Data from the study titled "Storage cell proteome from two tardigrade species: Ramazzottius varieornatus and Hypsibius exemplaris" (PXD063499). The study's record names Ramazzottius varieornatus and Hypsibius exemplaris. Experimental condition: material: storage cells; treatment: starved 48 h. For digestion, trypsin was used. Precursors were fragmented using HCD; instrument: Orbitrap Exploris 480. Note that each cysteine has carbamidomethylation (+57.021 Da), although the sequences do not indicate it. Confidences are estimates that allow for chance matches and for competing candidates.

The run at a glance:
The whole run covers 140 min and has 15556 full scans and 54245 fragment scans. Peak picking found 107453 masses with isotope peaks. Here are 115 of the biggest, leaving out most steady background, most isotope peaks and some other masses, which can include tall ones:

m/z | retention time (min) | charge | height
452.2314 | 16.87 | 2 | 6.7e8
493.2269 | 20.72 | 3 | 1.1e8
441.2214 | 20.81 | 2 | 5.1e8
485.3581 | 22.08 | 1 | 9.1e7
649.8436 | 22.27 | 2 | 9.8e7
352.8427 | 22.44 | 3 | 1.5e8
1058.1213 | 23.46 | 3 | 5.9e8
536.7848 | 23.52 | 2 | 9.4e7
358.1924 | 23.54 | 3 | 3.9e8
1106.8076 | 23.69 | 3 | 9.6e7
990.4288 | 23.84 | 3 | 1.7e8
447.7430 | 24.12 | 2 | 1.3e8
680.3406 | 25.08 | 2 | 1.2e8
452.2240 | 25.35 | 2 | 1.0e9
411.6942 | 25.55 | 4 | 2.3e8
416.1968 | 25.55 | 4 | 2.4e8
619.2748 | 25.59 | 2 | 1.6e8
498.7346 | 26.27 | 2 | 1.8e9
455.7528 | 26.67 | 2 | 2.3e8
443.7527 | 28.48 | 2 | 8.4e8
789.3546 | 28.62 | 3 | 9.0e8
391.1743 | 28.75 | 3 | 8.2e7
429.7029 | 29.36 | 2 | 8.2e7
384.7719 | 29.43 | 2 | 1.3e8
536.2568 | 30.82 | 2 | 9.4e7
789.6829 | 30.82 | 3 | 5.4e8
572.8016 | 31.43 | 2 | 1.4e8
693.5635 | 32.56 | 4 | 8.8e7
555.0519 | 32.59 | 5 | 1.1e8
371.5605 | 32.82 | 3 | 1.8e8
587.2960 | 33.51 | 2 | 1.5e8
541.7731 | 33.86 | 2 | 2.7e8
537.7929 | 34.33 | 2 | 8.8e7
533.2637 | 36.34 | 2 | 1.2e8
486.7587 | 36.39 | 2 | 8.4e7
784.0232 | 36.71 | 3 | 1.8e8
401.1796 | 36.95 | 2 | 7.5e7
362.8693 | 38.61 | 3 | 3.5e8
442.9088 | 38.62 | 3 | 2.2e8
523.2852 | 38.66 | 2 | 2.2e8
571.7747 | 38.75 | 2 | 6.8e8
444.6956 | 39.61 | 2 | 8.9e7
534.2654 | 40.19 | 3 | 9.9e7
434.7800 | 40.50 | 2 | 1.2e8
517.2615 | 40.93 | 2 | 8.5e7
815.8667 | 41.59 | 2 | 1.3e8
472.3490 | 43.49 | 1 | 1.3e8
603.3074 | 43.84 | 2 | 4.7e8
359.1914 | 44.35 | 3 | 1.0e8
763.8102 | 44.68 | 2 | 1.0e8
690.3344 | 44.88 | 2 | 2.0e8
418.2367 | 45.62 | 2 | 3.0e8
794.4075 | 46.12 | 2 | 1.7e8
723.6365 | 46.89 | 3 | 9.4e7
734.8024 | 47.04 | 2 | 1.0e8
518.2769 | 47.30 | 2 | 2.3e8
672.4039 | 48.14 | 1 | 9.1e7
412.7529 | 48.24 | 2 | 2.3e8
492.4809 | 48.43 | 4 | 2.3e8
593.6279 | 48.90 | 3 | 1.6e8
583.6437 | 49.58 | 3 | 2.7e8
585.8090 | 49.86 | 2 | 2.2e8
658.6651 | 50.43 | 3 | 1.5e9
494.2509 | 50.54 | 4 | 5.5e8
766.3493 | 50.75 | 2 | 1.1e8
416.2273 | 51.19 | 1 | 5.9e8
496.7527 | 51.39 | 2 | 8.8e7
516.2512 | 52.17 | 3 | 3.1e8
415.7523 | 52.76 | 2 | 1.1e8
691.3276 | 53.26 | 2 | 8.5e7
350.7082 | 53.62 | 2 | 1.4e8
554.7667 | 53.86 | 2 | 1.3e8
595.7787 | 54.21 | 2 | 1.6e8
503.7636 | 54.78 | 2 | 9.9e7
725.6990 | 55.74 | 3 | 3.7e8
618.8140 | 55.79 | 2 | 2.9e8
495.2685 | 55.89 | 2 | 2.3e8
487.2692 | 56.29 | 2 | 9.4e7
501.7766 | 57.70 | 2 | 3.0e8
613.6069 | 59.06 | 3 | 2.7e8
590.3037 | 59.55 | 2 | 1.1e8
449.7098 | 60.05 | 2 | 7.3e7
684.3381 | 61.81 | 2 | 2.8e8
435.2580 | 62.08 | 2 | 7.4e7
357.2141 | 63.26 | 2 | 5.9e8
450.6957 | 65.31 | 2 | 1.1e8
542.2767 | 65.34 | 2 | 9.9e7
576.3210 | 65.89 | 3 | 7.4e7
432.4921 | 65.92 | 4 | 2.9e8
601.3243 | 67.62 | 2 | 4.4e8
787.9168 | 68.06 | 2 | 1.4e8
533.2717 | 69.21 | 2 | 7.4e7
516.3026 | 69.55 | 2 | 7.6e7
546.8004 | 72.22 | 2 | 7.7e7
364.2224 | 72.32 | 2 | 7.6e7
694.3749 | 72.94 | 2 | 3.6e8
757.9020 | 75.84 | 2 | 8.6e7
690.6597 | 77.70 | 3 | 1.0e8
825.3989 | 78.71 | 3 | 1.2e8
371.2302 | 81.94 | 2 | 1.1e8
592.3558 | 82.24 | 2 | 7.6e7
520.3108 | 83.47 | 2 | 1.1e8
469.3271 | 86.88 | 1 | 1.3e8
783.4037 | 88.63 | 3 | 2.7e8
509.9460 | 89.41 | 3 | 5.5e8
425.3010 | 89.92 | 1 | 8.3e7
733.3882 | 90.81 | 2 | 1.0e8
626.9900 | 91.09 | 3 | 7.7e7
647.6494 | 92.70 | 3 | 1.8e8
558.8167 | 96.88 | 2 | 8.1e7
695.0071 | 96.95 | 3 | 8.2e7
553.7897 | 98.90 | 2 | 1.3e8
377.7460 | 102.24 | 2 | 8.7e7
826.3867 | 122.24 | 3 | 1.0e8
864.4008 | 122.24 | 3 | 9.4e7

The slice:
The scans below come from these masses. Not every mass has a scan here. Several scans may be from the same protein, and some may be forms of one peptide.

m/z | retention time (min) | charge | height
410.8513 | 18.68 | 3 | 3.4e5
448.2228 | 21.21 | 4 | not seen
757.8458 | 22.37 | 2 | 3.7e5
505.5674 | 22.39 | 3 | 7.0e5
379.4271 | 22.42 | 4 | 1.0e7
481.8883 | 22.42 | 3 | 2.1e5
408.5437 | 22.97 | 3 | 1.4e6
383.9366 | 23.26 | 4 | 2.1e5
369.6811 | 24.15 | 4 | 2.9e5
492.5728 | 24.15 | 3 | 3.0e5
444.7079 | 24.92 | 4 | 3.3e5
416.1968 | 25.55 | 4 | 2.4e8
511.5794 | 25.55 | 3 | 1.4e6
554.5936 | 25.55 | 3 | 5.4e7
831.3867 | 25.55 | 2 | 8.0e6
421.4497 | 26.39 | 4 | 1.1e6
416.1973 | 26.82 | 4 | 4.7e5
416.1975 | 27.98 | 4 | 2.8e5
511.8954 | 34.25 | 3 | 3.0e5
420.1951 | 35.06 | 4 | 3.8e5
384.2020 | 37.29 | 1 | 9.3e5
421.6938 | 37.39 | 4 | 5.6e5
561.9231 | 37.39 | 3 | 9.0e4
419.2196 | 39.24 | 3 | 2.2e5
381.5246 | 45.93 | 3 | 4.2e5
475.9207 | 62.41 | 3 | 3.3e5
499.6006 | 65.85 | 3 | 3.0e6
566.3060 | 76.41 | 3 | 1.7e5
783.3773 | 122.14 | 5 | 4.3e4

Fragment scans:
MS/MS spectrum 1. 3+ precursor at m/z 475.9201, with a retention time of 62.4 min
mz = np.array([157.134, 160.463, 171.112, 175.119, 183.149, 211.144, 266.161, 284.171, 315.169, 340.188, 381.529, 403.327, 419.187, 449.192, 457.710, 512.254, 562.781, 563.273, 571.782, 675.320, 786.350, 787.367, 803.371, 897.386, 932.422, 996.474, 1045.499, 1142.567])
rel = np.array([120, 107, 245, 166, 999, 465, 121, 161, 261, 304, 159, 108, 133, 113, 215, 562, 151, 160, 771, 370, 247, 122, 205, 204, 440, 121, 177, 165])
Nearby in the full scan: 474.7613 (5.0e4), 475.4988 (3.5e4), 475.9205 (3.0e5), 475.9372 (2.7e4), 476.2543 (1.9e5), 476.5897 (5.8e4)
Proposed sequence: LGLPLEQYGGNHK 99%
From: Secretory-abundant heat soluble protein 1 (SAHS1, J7MFT5)
Annotated peaks:
171.112 b2
183.149 internal LP-CO
211.144 internal LP
266.161 y2-H2O
284.171 y2
457.710 y8-H2O 2+
512.254 y5
562.781 y10-H2O 2+
563.273 y10-NH3 2+
571.782 y10 2+
675.320 y6
786.350 y7-NH3
803.371 y7
932.422 y8
1045.499 y9
1142.567 b11

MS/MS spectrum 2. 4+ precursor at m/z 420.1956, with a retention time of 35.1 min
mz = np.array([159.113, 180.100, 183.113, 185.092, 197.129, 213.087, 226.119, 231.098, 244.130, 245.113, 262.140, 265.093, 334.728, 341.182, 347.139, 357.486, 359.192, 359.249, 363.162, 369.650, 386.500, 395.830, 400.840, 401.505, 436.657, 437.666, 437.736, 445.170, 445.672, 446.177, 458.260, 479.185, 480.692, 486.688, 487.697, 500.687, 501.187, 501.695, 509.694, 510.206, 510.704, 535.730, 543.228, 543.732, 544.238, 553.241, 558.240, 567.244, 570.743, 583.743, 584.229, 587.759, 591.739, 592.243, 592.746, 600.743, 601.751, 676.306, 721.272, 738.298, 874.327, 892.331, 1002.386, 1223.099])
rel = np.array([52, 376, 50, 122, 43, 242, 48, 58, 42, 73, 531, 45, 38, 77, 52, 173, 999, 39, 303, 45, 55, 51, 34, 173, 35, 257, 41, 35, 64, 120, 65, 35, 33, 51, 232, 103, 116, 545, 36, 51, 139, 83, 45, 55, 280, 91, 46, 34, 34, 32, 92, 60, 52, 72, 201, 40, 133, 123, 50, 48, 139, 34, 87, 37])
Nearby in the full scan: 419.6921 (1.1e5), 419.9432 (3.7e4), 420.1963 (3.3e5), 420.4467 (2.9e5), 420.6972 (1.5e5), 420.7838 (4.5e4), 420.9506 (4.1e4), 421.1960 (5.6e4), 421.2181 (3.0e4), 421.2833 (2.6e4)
Proposed sequence: EGDHYHH(+15.99)QISVPDK 30%; alternatively EGDHYH(+15.99)HQISVPDK 5%; alternatively EGDH(+15.99)YHHQISVPDK 5%
From: Secretory-abundant heat soluble protein 1 (SAHS1, J7MFT5), if the peptide is right
Annotated peaks, assuming the first:
180.100 y3 2+
185.092 internal PD-CO
197.129 internal VP
213.087 internal PD
244.130 y2-H2O
245.113 y2-NH3
262.140 y2
341.182 y3-H2O
359.192 y3
437.666 b7-H2O 2+
458.260 y4
501.695 b8-H2O 2+
510.704 b8 2+
558.240 b9-H2O 2+
567.244 b9 2+
601.751 b10-H2O 2+
721.272 b6-H2O
874.327 b7-H2O
892.331 b7
1002.386 b8-H2O

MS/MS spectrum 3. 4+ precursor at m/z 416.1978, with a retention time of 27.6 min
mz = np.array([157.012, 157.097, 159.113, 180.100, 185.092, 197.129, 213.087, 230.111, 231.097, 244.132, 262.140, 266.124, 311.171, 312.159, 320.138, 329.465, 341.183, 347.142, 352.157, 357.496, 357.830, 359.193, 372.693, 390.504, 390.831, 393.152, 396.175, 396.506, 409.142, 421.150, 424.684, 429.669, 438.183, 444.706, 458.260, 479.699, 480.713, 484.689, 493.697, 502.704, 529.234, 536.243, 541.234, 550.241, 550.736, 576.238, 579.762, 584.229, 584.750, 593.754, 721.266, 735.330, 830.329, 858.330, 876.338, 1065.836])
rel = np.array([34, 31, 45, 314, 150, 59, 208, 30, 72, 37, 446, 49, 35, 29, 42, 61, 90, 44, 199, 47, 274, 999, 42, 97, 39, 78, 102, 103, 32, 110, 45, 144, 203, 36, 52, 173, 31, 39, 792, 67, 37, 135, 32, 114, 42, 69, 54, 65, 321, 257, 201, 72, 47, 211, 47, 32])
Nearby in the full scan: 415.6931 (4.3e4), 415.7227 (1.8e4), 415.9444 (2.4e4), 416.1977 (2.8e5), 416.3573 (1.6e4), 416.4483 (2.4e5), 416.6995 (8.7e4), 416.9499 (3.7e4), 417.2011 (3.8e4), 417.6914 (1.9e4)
Proposed sequence: EGDHYHHQISVPDK 90%
From: Secretory-abundant heat soluble protein 1 (SAHS1, J7MFT5)
Annotated peaks:
180.100 y3 2+
185.092 internal PD-CO
197.129 internal VP
213.087 internal PD
244.132 y2-H2O
262.140 y2
266.124 internal HQ
341.183 y3-H2O
359.193 y3
421.150 b4-H2O
429.669 b7-H2O 2+
458.260 y4
493.697 b8-H2O 2+
502.704 b8 2+
550.241 b9-H2O 2+
550.736 b9-NH3 2+
593.754 b10-H2O 2+
721.266 b6-H2O
858.330 b7-H2O
876.338 b7

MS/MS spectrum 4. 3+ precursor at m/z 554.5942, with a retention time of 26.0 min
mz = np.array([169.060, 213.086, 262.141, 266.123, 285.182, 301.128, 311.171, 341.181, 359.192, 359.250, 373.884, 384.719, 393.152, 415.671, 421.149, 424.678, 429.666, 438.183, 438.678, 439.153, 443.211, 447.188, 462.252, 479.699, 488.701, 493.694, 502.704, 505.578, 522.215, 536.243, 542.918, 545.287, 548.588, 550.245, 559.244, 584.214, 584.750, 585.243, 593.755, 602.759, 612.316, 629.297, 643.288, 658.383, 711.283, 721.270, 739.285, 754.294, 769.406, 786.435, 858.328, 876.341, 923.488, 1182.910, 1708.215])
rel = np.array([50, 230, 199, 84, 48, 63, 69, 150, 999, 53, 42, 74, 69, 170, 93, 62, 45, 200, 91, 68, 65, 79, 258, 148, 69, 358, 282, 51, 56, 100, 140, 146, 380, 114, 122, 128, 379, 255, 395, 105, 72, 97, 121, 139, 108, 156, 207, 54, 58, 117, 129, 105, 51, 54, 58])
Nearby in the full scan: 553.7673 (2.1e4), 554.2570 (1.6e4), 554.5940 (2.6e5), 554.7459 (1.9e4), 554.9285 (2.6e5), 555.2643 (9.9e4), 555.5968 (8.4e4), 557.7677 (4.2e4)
Same neutral mass as scan 3, in a different charge state, but 2 min earlier. Recurring here: that scan's b7, b8 2+, y2 and y3.
Proposed sequence: EGDHYHHQISVPDK 99%
From: Secretory-abundant heat soluble protein 1 (SAHS1, J7MFT5)
Annotated peaks:
169.060 b2-H2O
213.086 internal PD
262.141 y2
266.123 internal HQ
301.128 internal HY
341.181 y3-H2O
359.192 y3
384.719 y7-H2O 2+
421.149 b4-H2O
429.666 b7-H2O 2+
438.678 b7 2+
439.153 b4
462.252 y8 2+
493.694 b8-H2O 2+
502.704 b8 2+
545.287 y5
548.588 parent-H2O 3+
550.245 b9-H2O 2+
559.244 b9 2+
584.214 b5-H2O
593.755 b10-H2O 2+
602.759 b10 2+
612.316 y10 2+
643.288 b11-H2O 2+
658.383 y6
711.283 a6
721.270 b6-H2O
739.285 b6
769.406 y7-NH3
786.435 y7
858.328 b7-H2O
876.341 b7
923.488 y8

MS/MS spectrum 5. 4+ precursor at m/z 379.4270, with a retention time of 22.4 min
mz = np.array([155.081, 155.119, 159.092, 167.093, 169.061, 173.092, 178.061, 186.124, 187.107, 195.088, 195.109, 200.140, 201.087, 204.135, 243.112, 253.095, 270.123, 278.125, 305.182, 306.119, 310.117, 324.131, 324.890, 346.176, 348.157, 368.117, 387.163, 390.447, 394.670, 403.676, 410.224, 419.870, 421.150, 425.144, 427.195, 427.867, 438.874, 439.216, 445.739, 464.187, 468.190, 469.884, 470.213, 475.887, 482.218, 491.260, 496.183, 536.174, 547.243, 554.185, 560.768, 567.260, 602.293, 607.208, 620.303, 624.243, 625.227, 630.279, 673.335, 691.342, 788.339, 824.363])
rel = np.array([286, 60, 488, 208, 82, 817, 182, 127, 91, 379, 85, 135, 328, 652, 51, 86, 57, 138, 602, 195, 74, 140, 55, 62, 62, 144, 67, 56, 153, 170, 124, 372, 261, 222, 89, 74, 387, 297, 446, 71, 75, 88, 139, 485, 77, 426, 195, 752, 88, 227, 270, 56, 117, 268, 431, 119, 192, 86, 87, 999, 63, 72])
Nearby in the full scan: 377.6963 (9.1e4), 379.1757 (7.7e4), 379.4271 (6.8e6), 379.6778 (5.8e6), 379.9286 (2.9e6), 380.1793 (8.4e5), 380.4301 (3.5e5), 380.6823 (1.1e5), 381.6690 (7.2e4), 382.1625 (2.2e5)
Proposed sequence: AEGHDDAKAEWTGK 99%
From: Secretory-abundant heat soluble protein 1 (SAHS1, J7MFT5)
Annotated peaks:
159.092 immonium W
167.093 internal GH-CO
173.092 a2
186.124 y2-H2O
187.107 y2-NH3
195.088 internal GH
200.140 internal AK
201.087 b2
204.135 y2
253.095 internal HD
305.182 y3
306.119 internal EGH-H2O
310.117 internal GHD
324.131 internal EGH
346.176 y6 2+
403.676 b8-H2O 2+
410.224 y7 2+
419.870 y11 3+
425.144 internal GHDD
438.874 y12 3+
445.739 y8 2+
491.260 y4
560.768 y10 2+
602.293 y5-H2O
607.208 b6-H2O
620.303 y5
625.227 b6
673.335 y6-H2O
691.342 y6
824.363 b8

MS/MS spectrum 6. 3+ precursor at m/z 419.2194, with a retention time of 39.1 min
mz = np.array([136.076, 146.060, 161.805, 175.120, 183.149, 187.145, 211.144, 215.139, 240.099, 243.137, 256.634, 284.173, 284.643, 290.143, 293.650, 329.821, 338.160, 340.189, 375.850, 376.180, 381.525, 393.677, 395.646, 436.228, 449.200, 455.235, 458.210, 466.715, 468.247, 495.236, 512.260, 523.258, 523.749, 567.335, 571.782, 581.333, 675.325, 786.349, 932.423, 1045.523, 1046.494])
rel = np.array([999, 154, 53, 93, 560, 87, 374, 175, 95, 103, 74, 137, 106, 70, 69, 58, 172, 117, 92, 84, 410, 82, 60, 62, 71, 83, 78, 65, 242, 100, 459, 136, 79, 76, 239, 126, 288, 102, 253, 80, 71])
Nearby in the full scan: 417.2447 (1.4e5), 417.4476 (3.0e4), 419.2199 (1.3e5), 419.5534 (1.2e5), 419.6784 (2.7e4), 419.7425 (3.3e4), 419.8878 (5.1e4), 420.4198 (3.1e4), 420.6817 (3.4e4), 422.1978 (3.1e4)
Against scan 1, the neutral mass is about 170.10 Da lighter. Recurring here: scan 1's y2, y5, y6, y8 and y10 2+.
Proposed sequence: LPLEQYGGNHK 99%
From: Secretory-abundant heat soluble protein 1 (SAHS1, J7MFT5)
Annotated peaks:
136.076 immonium Y
183.149 a2
211.144 b2
215.139 internal LE-CO
243.137 internal LE
256.634 y5 2+
284.173 y2
338.160 y6 2+
340.189 internal PLE
381.525 y10 3+
393.677 y7-NH3 2+
455.235 y4
458.210 y8-NH3 2+
466.715 y8 2+
468.247 internal PLEQ
495.236 y5-NH3
512.260 y5
523.258 y9 2+
571.782 y10 2+
581.333 b5
675.325 y6
786.349 y7-NH3
932.423 y8
1045.523 y9

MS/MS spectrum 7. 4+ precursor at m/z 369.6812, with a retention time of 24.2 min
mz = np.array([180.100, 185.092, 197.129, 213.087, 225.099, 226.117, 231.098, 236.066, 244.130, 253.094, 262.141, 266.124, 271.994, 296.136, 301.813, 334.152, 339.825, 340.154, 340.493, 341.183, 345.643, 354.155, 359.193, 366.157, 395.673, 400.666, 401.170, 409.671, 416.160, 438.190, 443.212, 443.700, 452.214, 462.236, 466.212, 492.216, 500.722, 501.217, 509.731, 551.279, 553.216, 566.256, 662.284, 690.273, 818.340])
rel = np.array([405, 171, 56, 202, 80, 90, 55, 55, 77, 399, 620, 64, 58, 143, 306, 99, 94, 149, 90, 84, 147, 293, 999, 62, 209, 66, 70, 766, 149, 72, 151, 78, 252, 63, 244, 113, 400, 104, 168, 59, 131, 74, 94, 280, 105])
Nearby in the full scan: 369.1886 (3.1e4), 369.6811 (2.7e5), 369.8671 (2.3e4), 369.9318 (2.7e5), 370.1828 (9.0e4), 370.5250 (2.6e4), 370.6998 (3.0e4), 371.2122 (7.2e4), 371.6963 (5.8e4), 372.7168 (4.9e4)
Against scan 4, this peptide measures about 186.07 Da lighter. Shared peaks include that scan's y2 and y3. Moved by the same mass, divided by the ion's charge: that scan's b4 to 253.094 (b2 here), b6 to 553.216 (b4 here), b7 to 690.273 (b5 here), b7 2+ to 345.643 (b5 2+ here), b8 2+ to 409.671 (b6 2+ here).
Proposed sequence: DHYHHQISVPDK 99%
From: Secretory-abundant heat soluble protein 1 (SAHS1, J7MFT5)
Annotated peaks:
180.100 y3 2+
185.092 internal PD-CO
197.129 internal VP
213.087 internal PD
225.099 a2
244.130 y2-H2O
253.094 b2
262.141 y2
266.124 internal HQ
340.154 b8 3+
341.183 y3-H2O
345.643 b5 2+
359.193 y3
400.666 b6-H2O 2+
409.671 b6 2+
416.160 b3
438.190 internal HYH
466.212 b7 2+
500.722 b8-H2O 2+
501.217 b8-NH3 2+
509.731 b8 2+
553.216 b4
662.284 a5
690.273 b5
818.340 b6

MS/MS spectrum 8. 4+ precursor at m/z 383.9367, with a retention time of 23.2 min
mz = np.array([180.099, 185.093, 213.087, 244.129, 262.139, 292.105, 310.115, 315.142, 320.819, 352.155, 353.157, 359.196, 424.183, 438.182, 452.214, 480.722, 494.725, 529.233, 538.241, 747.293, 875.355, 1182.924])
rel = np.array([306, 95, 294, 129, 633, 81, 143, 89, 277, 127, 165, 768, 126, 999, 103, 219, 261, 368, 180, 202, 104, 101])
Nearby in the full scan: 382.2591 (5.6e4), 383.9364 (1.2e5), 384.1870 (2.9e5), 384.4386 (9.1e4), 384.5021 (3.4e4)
Relative to scan 7, the neutral mass is about 57.02 Da heavier. Recurring here: scan 7's y2, y3 and y3 2+. Shifted by that mass, divided by the ion's charge: scan 7's b2 to 310.115 (b3 here), b5 to 747.293 (b6 here), b6 to 875.355 (b7 here), b6 2+ to 438.182 (b7 2+ here), b7 2+ to 494.725 (b8 2+ here).
Proposed sequence: GDHYHHQISVPDK 99%
From: Secretory-abundant heat soluble protein 1 (SAHS1, J7MFT5)
Annotated peaks:
180.099 y3 2+
185.093 internal PD-CO
213.087 internal PD
244.129 y2-H2O
262.139 y2
292.105 b3-H2O
310.115 b3
359.196 y3
438.182 b7 2+
494.725 b8 2+
529.233 b9-H2O 2+
538.241 b9 2+
747.293 b6
875.355 b7

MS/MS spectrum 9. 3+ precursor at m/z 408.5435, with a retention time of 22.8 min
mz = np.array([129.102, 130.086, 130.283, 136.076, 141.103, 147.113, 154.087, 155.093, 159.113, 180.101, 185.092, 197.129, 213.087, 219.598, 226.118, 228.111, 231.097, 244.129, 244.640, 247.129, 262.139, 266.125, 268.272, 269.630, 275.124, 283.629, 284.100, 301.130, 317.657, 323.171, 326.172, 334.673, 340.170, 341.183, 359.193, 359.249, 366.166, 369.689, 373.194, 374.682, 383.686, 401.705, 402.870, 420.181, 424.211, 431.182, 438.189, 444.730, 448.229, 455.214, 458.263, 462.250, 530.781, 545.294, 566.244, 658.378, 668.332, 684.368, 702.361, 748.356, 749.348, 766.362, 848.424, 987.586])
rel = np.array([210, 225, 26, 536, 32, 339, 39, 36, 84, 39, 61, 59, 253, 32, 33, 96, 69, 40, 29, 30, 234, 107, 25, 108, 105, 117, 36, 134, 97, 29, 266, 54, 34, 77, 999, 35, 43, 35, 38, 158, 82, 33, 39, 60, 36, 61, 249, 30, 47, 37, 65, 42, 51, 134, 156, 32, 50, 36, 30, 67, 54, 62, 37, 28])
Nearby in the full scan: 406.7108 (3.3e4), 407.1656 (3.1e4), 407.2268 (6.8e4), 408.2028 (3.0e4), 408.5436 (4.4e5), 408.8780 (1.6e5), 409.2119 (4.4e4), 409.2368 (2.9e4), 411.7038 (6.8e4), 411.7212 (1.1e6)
Compared with scan 7, the neutral mass is about 252.09 Da lighter. Recurring here: that scan's y2, y3 and y3 2+. Moved by the same mass, divided by the ion's charge: that scan's b4 to 301.130 (b2 here), b5 to 438.189 (b3 here), b5 2+ to 219.598 (b3 2+ here), b6 to 566.244 (b4 here), b6 2+ to 283.629 (b4 2+ here).
Proposed sequence: YHHQISVPDK 99%
From: Secretory-abundant heat soluble protein 1 (SAHS1, J7MFT5)
Annotated peaks:
129.102 y1-H2O
130.086 y1-NH3
136.076 immonium Y
147.113 y1
180.101 y3 2+
185.092 internal PD-CO
197.129 internal VP
213.087 internal PD
219.598 b3 2+
244.129 y2-H2O
247.129 internal HH-CO
262.139 y2
266.125 internal HQ
275.124 internal HH
283.629 b4 2+
301.130 b2
340.170 b5 2+
341.183 y3-H2O
359.193 y3
374.682 b6-H2O 2+
383.686 b6 2+
402.870 parent-NH3 3+
420.181 b3-H2O
424.211 b7-H2O 2+
438.189 b3
458.263 y4
462.250 y8 2+
530.781 y9 2+
545.294 y5
566.244 b4
658.378 y6
748.356 b6-H2O
766.362 b6

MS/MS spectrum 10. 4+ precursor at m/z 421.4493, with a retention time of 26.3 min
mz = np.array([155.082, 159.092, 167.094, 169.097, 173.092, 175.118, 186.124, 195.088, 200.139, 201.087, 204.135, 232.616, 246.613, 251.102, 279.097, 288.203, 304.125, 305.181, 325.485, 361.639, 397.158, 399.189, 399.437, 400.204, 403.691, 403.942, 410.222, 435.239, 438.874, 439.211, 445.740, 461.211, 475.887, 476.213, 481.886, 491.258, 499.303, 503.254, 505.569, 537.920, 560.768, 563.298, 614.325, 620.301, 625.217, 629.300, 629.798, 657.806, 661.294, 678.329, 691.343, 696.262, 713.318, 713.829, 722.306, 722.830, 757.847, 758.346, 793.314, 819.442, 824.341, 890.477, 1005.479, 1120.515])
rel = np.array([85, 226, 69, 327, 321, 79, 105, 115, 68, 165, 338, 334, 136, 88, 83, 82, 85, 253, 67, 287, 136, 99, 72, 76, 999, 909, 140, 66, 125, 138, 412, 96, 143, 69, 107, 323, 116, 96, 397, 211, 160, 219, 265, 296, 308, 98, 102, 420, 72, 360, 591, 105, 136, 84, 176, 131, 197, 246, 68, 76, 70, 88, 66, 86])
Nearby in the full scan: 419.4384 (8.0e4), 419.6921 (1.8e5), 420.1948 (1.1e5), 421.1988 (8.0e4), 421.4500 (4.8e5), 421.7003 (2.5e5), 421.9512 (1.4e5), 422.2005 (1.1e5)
Against scan 5, the neutral mass is about 168.09 Da heavier. Recurring here: that scan's y3, y4, y5, y6, y7 2+, y8 2+, y10 2+ and y12 3+. Moved by the same mass: that scan's b6 to 793.314 (b8 here).
Proposed sequence: APAEGHDDAKAEWTGK 99%
From: Secretory-abundant heat soluble protein 1 (SAHS1, J7MFT5)
Annotated peaks:
159.092 immonium W
167.094 internal GH-CO
169.097 b2
173.092 internal AE-CO
186.124 y2-H2O
195.088 internal GH
200.139 internal AK
201.087 internal AE
204.135 y2
305.181 y3
397.158 b8 2+
403.691 y15 4+
403.942 y15 4+ iso1
410.222 y7 2+
438.874 y12 3+
439.211 y12 3+ iso1
445.740 y8 2+
481.886 y13 3+
491.258 y4
503.254 y9 2+
505.569 y14 3+
537.920 y15 3+
560.768 y10 2+
620.301 y5
629.300 y11 2+
629.798 y11 2+ iso1
657.806 y12 2+
691.343 y6
713.318 y13-H2O 2+
713.829 y13-NH3 2+
757.847 y14 2+
758.346 y14 2+ iso1
793.314 b8
819.442 y7
890.477 y8
1120.515 y10

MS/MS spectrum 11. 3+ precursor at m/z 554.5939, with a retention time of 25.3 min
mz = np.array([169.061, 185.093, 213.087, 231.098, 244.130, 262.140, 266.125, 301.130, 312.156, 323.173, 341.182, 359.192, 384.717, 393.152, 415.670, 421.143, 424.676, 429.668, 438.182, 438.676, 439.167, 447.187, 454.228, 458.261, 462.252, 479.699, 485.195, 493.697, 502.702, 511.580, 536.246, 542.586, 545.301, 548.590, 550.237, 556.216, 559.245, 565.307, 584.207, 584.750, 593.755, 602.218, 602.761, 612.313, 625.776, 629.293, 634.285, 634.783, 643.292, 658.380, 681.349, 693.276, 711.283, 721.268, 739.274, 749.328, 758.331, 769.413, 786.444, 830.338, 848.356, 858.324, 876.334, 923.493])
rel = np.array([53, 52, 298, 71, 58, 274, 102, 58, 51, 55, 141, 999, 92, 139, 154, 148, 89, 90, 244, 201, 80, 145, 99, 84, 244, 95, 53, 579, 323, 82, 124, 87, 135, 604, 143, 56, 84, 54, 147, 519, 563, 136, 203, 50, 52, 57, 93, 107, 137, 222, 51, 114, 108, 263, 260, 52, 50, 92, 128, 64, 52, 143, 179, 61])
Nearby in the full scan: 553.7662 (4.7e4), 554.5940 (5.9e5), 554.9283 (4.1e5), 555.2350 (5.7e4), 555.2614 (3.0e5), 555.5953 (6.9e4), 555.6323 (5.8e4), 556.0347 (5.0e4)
Same precursor as scan 4. Recurring here: scan 4's y2, y3, y5, y6, y7, y8, y8 2+ and y10 2+.
Proposed sequence: EGDHYHHQISVPDK 99%
From: Secretory-abundant heat soluble protein 1 (SAHS1, J7MFT5)
Annotated peaks:
169.061 b2-H2O
185.093 internal PD-CO
213.087 internal PD
244.130 y2-H2O
262.140 y2
266.125 internal HQ
301.130 internal HY
312.156 internal VPD
341.182 y3-H2O
359.192 y3
384.717 y7-H2O 2+
421.143 b4-H2O
429.668 b7-H2O 2+
438.676 b7 2+
454.228 y11 3+
458.261 y4
462.252 y8 2+
493.697 b8-H2O 2+
502.702 b8 2+
511.580 y13 3+
545.301 y5
548.590 parent-H2O 3+
550.237 b9-H2O 2+
559.245 b9 2+
584.207 b5-H2O
593.755 b10-H2O 2+
602.218 b5
602.761 b10 2+
612.313 y10 2+
643.292 b11-H2O 2+
658.380 y6
711.283 a6
721.268 b6-H2O
739.274 b6
749.328 b13-H2O 2+
758.331 b13 2+
769.413 y7-NH3
786.444 y7
858.324 b7-H2O
876.334 b7
923.493 y8

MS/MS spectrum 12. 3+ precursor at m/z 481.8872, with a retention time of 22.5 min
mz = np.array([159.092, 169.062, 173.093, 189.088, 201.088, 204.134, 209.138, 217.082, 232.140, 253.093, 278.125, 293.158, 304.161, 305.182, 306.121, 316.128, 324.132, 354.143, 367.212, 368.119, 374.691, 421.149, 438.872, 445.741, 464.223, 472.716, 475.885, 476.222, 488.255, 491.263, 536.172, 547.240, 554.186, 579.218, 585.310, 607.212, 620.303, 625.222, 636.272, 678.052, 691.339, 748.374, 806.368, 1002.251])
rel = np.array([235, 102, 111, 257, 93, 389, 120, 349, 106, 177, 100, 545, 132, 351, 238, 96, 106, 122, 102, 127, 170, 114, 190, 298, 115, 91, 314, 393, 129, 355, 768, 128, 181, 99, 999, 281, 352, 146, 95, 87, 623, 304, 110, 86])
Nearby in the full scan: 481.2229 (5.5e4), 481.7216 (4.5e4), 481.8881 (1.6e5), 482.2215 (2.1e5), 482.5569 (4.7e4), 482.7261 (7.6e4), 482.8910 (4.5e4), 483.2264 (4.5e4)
Against scan 5, the neutral mass is about 71.04 Da lighter. The two peak together, so the shorter may have broken off the longer in the ion source. The peaks in common include that scan's y2, y3, y4, y5, y6, y8 2+ and y12 3+. Moved by the same mass: scan 5's b6 to 554.186 (b5 here).
Proposed sequence: EGHDDAKAEWTGK 99%
From: Secretory-abundant heat soluble protein 1 (SAHS1, J7MFT5)
Annotated peaks:
159.092 immonium W
169.062 b2-H2O
173.093 internal AE-CO
201.088 internal AE
204.134 y2
253.093 internal HD
305.182 y3
306.121 b3-H2O
316.128 internal EW
324.132 b3
368.119 internal HDD
421.149 b4-H2O
438.872 y12 3+
445.741 y8 2+
475.885 parent-H2O 3+
476.222 parent-H2O 3+ iso1
491.263 y4
536.172 b5-H2O
554.186 b5
607.212 b6-H2O
620.303 y5
625.222 b6
691.339 y6

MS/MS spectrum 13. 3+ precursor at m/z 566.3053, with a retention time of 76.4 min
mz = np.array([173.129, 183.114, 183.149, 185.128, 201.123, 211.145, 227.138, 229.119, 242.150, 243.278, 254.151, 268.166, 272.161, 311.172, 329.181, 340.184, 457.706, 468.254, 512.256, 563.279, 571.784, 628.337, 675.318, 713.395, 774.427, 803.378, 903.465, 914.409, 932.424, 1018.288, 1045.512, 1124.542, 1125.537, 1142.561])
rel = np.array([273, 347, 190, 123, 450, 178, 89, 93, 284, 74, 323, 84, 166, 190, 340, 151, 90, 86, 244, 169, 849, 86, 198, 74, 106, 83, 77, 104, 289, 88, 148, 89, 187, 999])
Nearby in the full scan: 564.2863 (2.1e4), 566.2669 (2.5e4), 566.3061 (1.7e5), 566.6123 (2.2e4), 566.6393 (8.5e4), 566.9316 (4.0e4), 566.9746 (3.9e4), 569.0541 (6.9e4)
Against scan 1, the neutral mass is about 271.16 Da heavier. Recurring here: scan 1's y5, y6, y7, y8, y9 and y10 2+.
Proposed sequence: ISALGLPLEQYGGNHK 99%
From: Secretory-abundant heat soluble protein 1 (SAHS1, J7MFT5)
Annotated peaks:
173.129 a2
183.114 b2-H2O
183.149 internal LP-CO
185.128 internal AL
201.123 b2
211.145 internal LP
242.150 internal ALG
254.151 b3-H2O
268.166 internal GLP
272.161 b3
329.181 internal SALG
457.706 y8-H2O 2+
512.256 y5
563.279 y10-NH3 2+
571.784 y10 2+
628.337 y11 2+
675.318 y6
803.378 y7
914.409 y8-H2O
932.424 y8
1045.512 y9
1124.542 y10-H2O
1125.537 y10-NH3
1142.561 y10

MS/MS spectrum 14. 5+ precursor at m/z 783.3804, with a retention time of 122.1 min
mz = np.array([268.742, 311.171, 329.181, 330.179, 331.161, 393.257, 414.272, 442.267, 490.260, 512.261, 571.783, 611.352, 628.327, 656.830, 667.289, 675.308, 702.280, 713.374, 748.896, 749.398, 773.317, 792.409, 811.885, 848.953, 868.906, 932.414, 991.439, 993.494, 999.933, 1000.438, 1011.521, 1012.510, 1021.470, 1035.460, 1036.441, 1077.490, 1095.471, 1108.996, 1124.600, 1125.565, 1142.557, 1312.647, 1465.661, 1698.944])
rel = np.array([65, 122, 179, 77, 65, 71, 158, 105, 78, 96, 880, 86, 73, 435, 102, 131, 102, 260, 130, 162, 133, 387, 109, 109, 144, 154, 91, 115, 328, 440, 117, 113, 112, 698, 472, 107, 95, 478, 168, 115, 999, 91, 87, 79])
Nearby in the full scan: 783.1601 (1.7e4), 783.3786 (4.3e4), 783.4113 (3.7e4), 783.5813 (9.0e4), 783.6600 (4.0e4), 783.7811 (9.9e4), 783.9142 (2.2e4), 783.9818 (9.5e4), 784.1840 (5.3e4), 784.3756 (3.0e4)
Compared with scan 13, this peptide measures about 2215.97 Da heavier. Shared peaks include scan 13's y5, y6, y8, y10, y10 2+ and y11 2+.
Proposed sequence: SWM(+15.99)GKWESTDRIENFDAFISALGLPLEQYGGNHK 90%
From: Secretory-abundant heat soluble protein 1 (SAHS1, J7MFT5)
Annotated peaks:
329.181 internal SALG
512.261 y5
571.783 y10 2+
628.327 y11 2+
656.830 y12 2+
675.308 y6
713.374 y13 2+
748.896 y14 2+
749.398 y14 2+ iso1
792.409 y15 2+
848.953 y16 2+
932.414 y8
991.439 b16-NH3 2+
999.933 b16 2+
1000.438 b16 2+ iso1
1035.460 b17 2+
1108.996 b18 2+
1142.557 y10
1312.647 y12

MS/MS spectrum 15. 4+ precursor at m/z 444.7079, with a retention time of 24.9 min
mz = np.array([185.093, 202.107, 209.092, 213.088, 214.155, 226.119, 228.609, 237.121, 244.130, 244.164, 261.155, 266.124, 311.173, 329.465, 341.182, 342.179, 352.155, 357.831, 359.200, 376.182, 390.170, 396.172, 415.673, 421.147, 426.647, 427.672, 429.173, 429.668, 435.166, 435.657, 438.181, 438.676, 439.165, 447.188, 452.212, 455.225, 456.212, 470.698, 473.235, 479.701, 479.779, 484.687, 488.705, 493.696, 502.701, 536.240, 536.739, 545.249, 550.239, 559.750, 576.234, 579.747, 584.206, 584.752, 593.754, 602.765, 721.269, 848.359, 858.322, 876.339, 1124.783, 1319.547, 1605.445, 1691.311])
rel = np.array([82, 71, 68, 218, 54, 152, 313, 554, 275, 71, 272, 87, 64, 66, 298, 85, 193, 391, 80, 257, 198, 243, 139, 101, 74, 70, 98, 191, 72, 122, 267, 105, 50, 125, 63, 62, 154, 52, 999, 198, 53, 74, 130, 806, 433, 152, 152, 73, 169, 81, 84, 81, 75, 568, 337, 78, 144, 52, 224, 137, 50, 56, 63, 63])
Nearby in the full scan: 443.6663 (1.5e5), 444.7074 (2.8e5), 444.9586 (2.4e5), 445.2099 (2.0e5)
Against scan 3, the neutral mass is about 114.04 Da heavier. Shared peaks include scan 3's b7 and b8 2+. Shifted by that mass, divided by the ion's charge: that scan's y2 to 376.182 (y3 here), y3 to 473.235 (y4 here), y3 2+ to 237.121 (y4 2+ here).
Proposed sequence: EGDHYHHQISVPDKN 99%
From: Secretory-abundant heat soluble protein 1 (SAHS1, J7MFT5)
Annotated peaks:
185.093 internal PD-CO
213.088 internal PD
228.609 y4-NH3 2+
237.121 y4 2+
244.130 y2-NH3
261.155 y2
266.124 internal HQ
341.182 internal PDK
376.182 y3
421.147 b4-H2O
429.668 b7-H2O 2+
438.676 b7 2+
455.225 y4-H2O
456.212 y4-NH3
473.235 y4
493.696 b8-H2O 2+
502.701 b8 2+
550.239 b9-H2O 2+
584.206 b5-H2O
593.754 b10-H2O 2+
602.765 b10 2+
721.269 b6-H2O
858.322 b7-H2O
876.339 b7

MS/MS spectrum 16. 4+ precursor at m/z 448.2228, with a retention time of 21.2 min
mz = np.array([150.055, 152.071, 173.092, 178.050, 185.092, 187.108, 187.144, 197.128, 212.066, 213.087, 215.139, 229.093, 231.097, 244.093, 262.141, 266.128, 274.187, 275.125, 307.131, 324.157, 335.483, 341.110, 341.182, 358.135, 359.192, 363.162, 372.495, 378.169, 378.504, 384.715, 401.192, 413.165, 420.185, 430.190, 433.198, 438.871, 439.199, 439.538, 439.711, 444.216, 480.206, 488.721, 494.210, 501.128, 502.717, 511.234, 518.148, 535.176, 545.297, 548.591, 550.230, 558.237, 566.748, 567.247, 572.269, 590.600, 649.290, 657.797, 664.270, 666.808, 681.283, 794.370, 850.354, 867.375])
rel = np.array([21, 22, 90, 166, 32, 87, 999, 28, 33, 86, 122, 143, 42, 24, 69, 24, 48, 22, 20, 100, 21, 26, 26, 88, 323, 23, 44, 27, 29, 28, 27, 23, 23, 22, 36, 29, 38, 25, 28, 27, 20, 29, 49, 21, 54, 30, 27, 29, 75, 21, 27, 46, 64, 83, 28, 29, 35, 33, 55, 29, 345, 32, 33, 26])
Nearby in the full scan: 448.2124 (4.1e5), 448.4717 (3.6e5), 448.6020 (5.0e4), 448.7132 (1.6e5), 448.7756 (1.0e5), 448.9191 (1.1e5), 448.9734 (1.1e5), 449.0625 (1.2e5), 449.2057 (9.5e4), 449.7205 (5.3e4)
Against scan 3, this peptide measures about 128.10 Da heavier. Shared peaks include scan 3's y2 and y3. Shifted by that mass, divided by the ion's charge: that scan's b8 2+ to 566.748 (b9 2+ here).
Proposed sequence: KEGDHYHHQISVPDK 99%
From: Secretory-abundant heat soluble protein 1 (SAHS1, J7MFT5)
Annotated peaks:
262.141 y2
275.125 b5-H2O 2+
335.483 b8 3+
341.182 y3-H2O
359.192 y3
378.169 b9 3+
378.504 b9 3+ iso1
384.715 y7-H2O 2+
413.165 b4-NH3
430.190 b4
494.210 b8-NH3 2+
502.717 b8 2+
545.297 y5
548.591 b14 3+
550.230 b5-NH3
558.237 b9-NH3 2+
566.748 b9 2+
567.247 b5
657.797 b11-H2O 2+
666.808 b11 2+
850.354 b7-NH3
867.375 b7

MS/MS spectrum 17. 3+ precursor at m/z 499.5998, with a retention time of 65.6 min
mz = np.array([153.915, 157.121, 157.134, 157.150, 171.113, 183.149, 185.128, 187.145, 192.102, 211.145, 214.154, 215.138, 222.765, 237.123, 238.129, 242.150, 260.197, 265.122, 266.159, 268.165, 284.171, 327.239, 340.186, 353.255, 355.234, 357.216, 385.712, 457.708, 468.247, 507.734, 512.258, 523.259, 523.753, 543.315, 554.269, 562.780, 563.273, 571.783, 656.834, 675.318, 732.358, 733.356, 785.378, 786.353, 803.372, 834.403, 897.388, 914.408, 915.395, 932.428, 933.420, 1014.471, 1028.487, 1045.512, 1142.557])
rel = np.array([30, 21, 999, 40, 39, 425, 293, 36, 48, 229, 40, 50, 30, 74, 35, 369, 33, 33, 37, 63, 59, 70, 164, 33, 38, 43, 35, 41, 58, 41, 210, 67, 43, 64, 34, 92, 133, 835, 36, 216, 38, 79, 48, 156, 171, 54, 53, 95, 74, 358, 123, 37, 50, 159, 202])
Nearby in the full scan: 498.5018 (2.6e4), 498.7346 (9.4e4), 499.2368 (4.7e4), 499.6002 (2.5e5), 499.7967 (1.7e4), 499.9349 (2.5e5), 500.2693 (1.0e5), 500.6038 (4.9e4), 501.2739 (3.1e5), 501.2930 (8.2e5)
Relative to scan 1, the neutral mass is about 71.04 Da heavier. Shared peaks include that scan's y2, y5, y6, y7, y8, y9 and y10 2+. Shifted by that mass: scan 1's b2 to 242.150 (b3 here).
Proposed sequence: ALGLPLEQYGGNHK 99%
From: Secretory-abundant heat soluble protein 1 (SAHS1, J7MFT5)
Annotated peaks:
157.134 a2
171.113 internal LG
183.149 internal LP-CO
185.128 b2
211.145 internal LP
214.154 a3
242.150 b3
266.159 y2-H2O
268.165 internal GLP
284.171 y2
327.239 a4
340.186 internal PLE
355.234 b4
457.708 y8-H2O 2+
468.247 internal PLEQ
512.258 y5
523.259 y9 2+
562.780 y10-H2O 2+
563.273 y10-NH3 2+
571.783 y10 2+
656.834 y12 2+
675.318 y6
786.353 y7-NH3
803.372 y7
914.408 y8-H2O
915.395 y8-NH3
932.428 y8
1028.487 y9-NH3
1045.512 y9
1142.557 y10

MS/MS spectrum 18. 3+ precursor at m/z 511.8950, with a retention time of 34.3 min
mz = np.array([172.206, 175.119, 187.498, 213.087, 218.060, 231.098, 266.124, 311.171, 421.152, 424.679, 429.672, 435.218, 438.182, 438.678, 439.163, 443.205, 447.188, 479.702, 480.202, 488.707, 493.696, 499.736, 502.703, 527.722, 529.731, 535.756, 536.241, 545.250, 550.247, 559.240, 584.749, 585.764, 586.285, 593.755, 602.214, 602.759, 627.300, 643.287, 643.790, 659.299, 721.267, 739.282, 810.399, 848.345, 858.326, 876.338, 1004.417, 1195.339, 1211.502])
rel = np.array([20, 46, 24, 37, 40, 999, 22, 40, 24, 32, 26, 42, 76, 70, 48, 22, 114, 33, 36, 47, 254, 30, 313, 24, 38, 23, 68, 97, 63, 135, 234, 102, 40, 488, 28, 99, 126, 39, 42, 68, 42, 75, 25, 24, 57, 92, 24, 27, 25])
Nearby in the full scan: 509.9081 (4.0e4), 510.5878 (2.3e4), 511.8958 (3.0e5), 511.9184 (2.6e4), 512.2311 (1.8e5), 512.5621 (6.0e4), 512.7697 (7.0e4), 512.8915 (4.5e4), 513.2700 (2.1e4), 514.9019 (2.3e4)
Compared with scan 11, this peptide measures about 128.10 Da lighter. The peaks in common include that scan's b5, b6, b7, b7 2+, b8 2+, b9 2+ and b10 2+. Shifted by that mass: scan 11's y3 to 231.098 (y2 here).
Proposed sequence: EGDHYHHQISVPD 99%
From: Secretory-abundant heat soluble protein 1 (SAHS1, J7MFT5)
Annotated peaks:
213.087 y2-H2O
231.098 y2
266.124 internal HQ
421.152 b4-H2O
429.672 b7-H2O 2+
438.678 b7 2+
439.163 b4
493.696 b8-H2O 2+
502.703 b8 2+
550.247 b9-H2O 2+
559.240 b9 2+
593.755 b10-H2O 2+
602.214 b5
602.759 b10 2+
643.287 b11-H2O 2+
643.790 b11-NH3 2+
721.267 b6-H2O
739.282 b6
848.345 a7
858.326 b7-H2O
876.338 b7
1004.417 b8

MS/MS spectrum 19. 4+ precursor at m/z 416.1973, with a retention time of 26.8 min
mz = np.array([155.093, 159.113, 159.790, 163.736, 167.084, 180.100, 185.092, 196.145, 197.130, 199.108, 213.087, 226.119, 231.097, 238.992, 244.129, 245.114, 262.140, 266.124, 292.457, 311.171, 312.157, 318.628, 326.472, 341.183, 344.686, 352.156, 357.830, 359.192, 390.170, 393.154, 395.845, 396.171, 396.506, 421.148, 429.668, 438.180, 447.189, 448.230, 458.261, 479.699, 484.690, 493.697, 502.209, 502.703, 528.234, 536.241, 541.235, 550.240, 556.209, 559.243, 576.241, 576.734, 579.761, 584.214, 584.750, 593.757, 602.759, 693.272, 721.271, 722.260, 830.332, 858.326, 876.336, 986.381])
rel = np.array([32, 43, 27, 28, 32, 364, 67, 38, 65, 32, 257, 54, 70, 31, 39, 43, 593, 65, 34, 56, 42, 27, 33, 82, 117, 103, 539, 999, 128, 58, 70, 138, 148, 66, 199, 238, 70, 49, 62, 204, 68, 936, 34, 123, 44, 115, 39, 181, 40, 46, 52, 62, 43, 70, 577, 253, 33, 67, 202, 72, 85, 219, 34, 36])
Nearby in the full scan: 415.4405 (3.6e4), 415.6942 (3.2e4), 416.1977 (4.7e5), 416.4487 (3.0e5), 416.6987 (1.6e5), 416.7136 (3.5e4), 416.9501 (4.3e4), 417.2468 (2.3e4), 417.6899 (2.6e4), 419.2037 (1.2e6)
Same neutral mass as scan 11, at another charge, but 2 min later. Recurring here: scan 11's b7, b8 2+, b9 2+, b10 2+, y2, y3 and y4.
Proposed sequence: EGDHYHHQISVPDK 90%
From: Secretory-abundant heat soluble protein 1 (SAHS1, J7MFT5)
Annotated peaks:
180.100 y3 2+
185.092 internal PD-CO
197.130 internal VP
213.087 internal PD
244.129 y2-H2O
245.114 y2-NH3
262.140 y2
266.124 internal HQ
312.157 internal VPD
341.183 y3-H2O
359.192 y3
421.148 b4-H2O
429.668 b7-H2O 2+
458.261 y4
493.697 b8-H2O 2+
502.703 b8 2+
550.240 b9-H2O 2+
559.243 b9 2+
584.214 b5-H2O
593.757 b10-H2O 2+
602.759 b10 2+
721.271 b6-H2O
858.326 b7-H2O
876.336 b7
986.381 b8-H2O

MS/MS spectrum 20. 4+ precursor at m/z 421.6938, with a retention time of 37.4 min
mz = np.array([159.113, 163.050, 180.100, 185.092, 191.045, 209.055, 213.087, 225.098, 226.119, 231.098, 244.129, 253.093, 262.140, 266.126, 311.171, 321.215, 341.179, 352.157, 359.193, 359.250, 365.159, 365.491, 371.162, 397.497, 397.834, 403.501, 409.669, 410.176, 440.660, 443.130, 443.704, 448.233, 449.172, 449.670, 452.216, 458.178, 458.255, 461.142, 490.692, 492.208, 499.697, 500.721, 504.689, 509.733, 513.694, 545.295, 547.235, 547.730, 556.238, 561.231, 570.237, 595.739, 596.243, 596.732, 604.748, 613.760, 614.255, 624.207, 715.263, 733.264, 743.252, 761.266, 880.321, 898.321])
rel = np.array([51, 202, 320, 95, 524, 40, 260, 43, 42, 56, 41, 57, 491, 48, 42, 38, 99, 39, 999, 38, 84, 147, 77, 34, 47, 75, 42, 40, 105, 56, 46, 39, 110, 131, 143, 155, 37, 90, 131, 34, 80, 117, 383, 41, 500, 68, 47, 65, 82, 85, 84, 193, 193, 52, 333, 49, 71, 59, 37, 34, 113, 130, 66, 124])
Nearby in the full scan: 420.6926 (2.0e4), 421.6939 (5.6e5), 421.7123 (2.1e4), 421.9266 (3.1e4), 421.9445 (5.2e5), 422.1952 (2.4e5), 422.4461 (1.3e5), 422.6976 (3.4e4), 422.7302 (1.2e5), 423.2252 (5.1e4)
Against scan 3, this peptide measures about 21.98 Da heavier. The peaks in common include scan 3's y2, y3, y3 2+ and y4. Shifted by that mass, divided by the ion's charge: scan 3's b7 to 898.321, b8 2+ to 513.694.
Proposed sequence: EGDHYHHQISVPDK plus a sodium ion in place of a proton (+21.982 Da), site not determined 90%
From: Secretory-abundant heat soluble protein 1 (SAHS1, J7MFT5)
Annotated peaks:
180.100 y3 2+
185.092 internal PD-CO
191.045 b2-H2O
209.055 b2
213.087 internal PD
225.098 internal DH-CO
244.129 y2-H2O
253.093 internal DH
262.140 y2
266.126 internal HQ
341.179 y3-H2O
359.193 y3
440.660 b7-H2O 2+
443.130 b4-H2O
449.670 b7 2+
458.255 y4
461.142 b4
504.689 b8-H2O 2+
513.694 b8 2+
545.295 y5
561.231 b9-H2O 2+
570.237 b9 2+
604.748 b10-H2O 2+
613.760 b10 2+
624.207 b5
733.264 a6
743.252 b6-H2O
761.266 b6
880.321 b7-H2O
898.321 b7

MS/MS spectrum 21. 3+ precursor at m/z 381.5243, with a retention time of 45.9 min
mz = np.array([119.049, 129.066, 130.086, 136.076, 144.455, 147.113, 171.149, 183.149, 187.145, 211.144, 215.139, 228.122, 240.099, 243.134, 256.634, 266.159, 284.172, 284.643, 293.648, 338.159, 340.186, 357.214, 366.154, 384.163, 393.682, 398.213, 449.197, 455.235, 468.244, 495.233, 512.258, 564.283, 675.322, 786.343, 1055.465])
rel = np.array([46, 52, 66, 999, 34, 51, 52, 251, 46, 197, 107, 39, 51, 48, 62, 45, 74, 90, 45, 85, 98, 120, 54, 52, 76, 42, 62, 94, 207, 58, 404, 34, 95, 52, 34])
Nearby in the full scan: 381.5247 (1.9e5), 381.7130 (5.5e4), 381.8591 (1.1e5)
Against scan 6, the neutral mass is about 113.09 Da lighter. The peaks in common include that scan's y2, y4, y5, y5 2+, y6 and y6 2+. Shifted by that mass: that scan's b5 to 468.244 (b4 here).
Proposed sequence: PLEQYGGNHK 99%
From: Secretory-abundant heat soluble protein 1 (SAHS1, J7MFT5)
Annotated peaks:
130.086 y1-NH3
136.076 immonium Y
147.113 y1
183.149 a2
211.144 b2
215.139 internal LE-CO
228.122 y4 2+
243.134 internal LE
256.634 y5 2+
266.159 y2-H2O
284.172 y2
338.159 y6 2+
340.186 b3
366.154 internal GGNH
393.682 y7-NH3 2+
398.213 y3
455.235 y4
468.244 b4
495.233 y5-NH3
512.258 y5
675.322 y6
786.343 y7-NH3

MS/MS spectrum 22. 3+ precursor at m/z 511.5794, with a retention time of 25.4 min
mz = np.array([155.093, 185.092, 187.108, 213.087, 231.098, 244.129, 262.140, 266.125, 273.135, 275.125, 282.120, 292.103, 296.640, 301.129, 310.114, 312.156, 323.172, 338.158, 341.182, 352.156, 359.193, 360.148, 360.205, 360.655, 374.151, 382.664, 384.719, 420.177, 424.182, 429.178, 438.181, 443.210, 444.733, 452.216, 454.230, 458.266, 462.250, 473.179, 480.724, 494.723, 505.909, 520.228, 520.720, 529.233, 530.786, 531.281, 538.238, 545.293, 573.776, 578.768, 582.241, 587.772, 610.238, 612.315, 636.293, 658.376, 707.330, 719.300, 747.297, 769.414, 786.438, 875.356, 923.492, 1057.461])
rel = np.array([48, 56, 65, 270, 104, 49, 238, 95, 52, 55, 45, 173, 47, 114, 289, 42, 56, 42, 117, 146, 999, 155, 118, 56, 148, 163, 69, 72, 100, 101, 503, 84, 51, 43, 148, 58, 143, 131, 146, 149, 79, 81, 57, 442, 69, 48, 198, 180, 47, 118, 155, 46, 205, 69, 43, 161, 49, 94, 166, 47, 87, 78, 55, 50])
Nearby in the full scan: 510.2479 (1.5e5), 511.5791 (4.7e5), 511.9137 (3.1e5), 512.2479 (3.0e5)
The same neutral mass as scan 8, at another charge, but 2 min later. Recurring here: that scan's b3, b6, b7, b7 2+, b8 2+, b9 2+, y2 and y3.
Proposed sequence: GDHYHHQISVPDK 99%
From: Secretory-abundant heat soluble protein 1 (SAHS1, J7MFT5)
Annotated peaks:
185.092 internal PD-CO
187.108 internal SV
213.087 internal PD
244.129 y2-H2O
262.140 y2
266.125 internal HQ
273.135 internal HY-CO
275.125 internal HH
282.120 a3
292.103 b3-H2O
301.129 internal HY
310.114 b3
312.156 internal VPD
341.182 y3-H2O
359.193 y3
374.151 b6 2+
384.719 y7-H2O 2+
429.178 b7-H2O 2+
438.181 b7 2+
454.230 y11 3+
458.266 y4
462.250 y8 2+
473.179 b4
494.723 b8 2+
505.909 parent-NH3 3+
529.233 b9-H2O 2+
530.786 y9 2+
538.238 b9 2+
545.293 y5
578.768 b10-H2O 2+
582.241 a5
587.772 b10 2+
610.238 b5
612.315 y10 2+
636.293 b11 2+
658.376 y6
719.300 a6
747.297 b6
769.414 y7-NH3
786.438 y7
875.356 b7
923.492 y8
1057.461 b9-H2O

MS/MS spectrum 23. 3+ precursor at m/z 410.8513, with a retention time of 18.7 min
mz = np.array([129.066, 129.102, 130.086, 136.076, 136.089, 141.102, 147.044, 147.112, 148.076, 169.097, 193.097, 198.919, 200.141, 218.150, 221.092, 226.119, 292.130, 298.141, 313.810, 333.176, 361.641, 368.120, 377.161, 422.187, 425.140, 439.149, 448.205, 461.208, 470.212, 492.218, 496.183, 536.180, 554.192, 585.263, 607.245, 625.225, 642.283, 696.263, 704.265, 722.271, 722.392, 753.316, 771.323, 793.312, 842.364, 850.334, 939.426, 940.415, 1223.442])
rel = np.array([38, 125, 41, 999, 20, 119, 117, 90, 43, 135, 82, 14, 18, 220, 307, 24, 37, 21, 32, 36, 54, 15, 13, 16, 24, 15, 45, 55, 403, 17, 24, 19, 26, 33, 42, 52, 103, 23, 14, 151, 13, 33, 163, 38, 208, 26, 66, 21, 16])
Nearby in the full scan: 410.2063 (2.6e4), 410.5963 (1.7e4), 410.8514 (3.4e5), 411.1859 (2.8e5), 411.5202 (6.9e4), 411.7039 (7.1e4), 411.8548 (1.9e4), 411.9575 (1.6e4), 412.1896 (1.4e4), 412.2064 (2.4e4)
Proposed sequence: YGAPAEGHDDAK 99%
From: Secretory-abundant heat soluble protein 1 (SAHS1, J7MFT5)
Annotated peaks:
129.066 internal GA
129.102 y1-H2O
130.086 y1-NH3
136.076 immonium Y
141.102 internal AP-CO
147.112 y1
169.097 internal AP
193.097 a2
200.141 y2-H2O
218.150 y2
221.092 b2
226.119 internal GAP
292.130 b3
298.141 internal PAE
313.810 y9 3+
333.176 y3
368.120 internal HDD
377.161 y7-H2O 2+
425.140 internal GHDD
448.205 y4
461.208 y9-H2O 2+
470.212 y9 2+
492.218 internal PAEGH
585.263 y5
607.245 internal PAEGHD
642.283 y6
753.316 y7-H2O
771.323 y7
842.364 y8
939.426 y9

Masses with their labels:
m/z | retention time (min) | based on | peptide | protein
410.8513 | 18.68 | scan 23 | YGAPAEGHDDAK | SAHS1
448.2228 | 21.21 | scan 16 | KEGDHYHHQISVPDK | SAHS1
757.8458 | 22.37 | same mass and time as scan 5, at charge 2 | AEGHDDAKAEWTGK | SAHS1
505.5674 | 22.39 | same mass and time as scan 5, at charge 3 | AEGHDDAKAEWTGK | SAHS1
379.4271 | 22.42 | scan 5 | AEGHDDAKAEWTGK | SAHS1
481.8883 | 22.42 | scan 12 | EGHDDAKAEWTGK | SAHS1
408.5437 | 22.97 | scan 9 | YHHQISVPDK | SAHS1
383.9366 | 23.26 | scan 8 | GDHYHHQISVPDK | SAHS1
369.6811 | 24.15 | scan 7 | DHYHHQISVPDK | SAHS1
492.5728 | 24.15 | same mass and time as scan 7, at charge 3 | DHYHHQISVPDK | SAHS1
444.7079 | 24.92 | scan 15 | EGDHYHHQISVPDKN | SAHS1
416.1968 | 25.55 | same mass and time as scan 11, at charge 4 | EGDHYHHQISVPDK | SAHS1
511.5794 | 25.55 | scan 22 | GDHYHHQISVPDK | SAHS1
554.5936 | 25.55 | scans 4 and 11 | EGDHYHHQISVPDK | SAHS1
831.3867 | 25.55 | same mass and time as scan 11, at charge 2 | EGDHYHHQISVPDK | SAHS1
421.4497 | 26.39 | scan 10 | APAEGHDDAKAEWTGK | SAHS1
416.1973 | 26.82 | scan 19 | EGDHYHHQISVPDK | SAHS1
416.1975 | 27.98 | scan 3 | EGDHYHHQISVPDK | SAHS1
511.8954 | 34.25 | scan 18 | EGDHYHHQISVPD | SAHS1
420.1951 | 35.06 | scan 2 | EGDHYHH(+15.99)QISVPDK (only a guess) | SAHS1, if the peptide is right
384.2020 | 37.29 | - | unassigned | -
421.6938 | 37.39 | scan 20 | EGDHYHHQISVPDK, carrying a sodium ion in place of a proton (+21.982 Da) at an undetermined site | SAHS1
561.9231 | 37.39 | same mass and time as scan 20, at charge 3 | EGDHYHHQISVPDK and a sodium ion in place of a proton (+21.982 Da), position not fixed by the fragments | SAHS1
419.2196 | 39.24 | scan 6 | LPLEQYGGNHK | SAHS1
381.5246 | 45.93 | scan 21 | PLEQYGGNHK | SAHS1
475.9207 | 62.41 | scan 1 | LGLPLEQYGGNHK | SAHS1
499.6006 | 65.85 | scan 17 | ALGLPLEQYGGNHK | SAHS1
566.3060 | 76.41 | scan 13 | ISALGLPLEQYGGNHK | SAHS1
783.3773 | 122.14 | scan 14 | SWM(+15.99)GKWESTDRIENFDAFISALGLPLEQYGGNHK | SAHS1

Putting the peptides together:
- Scans 1, 3, 4, 5, 6, 7, 8, 9, 10, 11, 12, 13, 14, 15, 16, 17, 18, 19, 20, 21, 22 and 23: 17 peptides of Secretory-abundant heat soluble protein 1 (SAHS1, J7MFT5). These scans cover residues 18-69 and 76-91 of its 169 residues. Scan 2 may belong here too.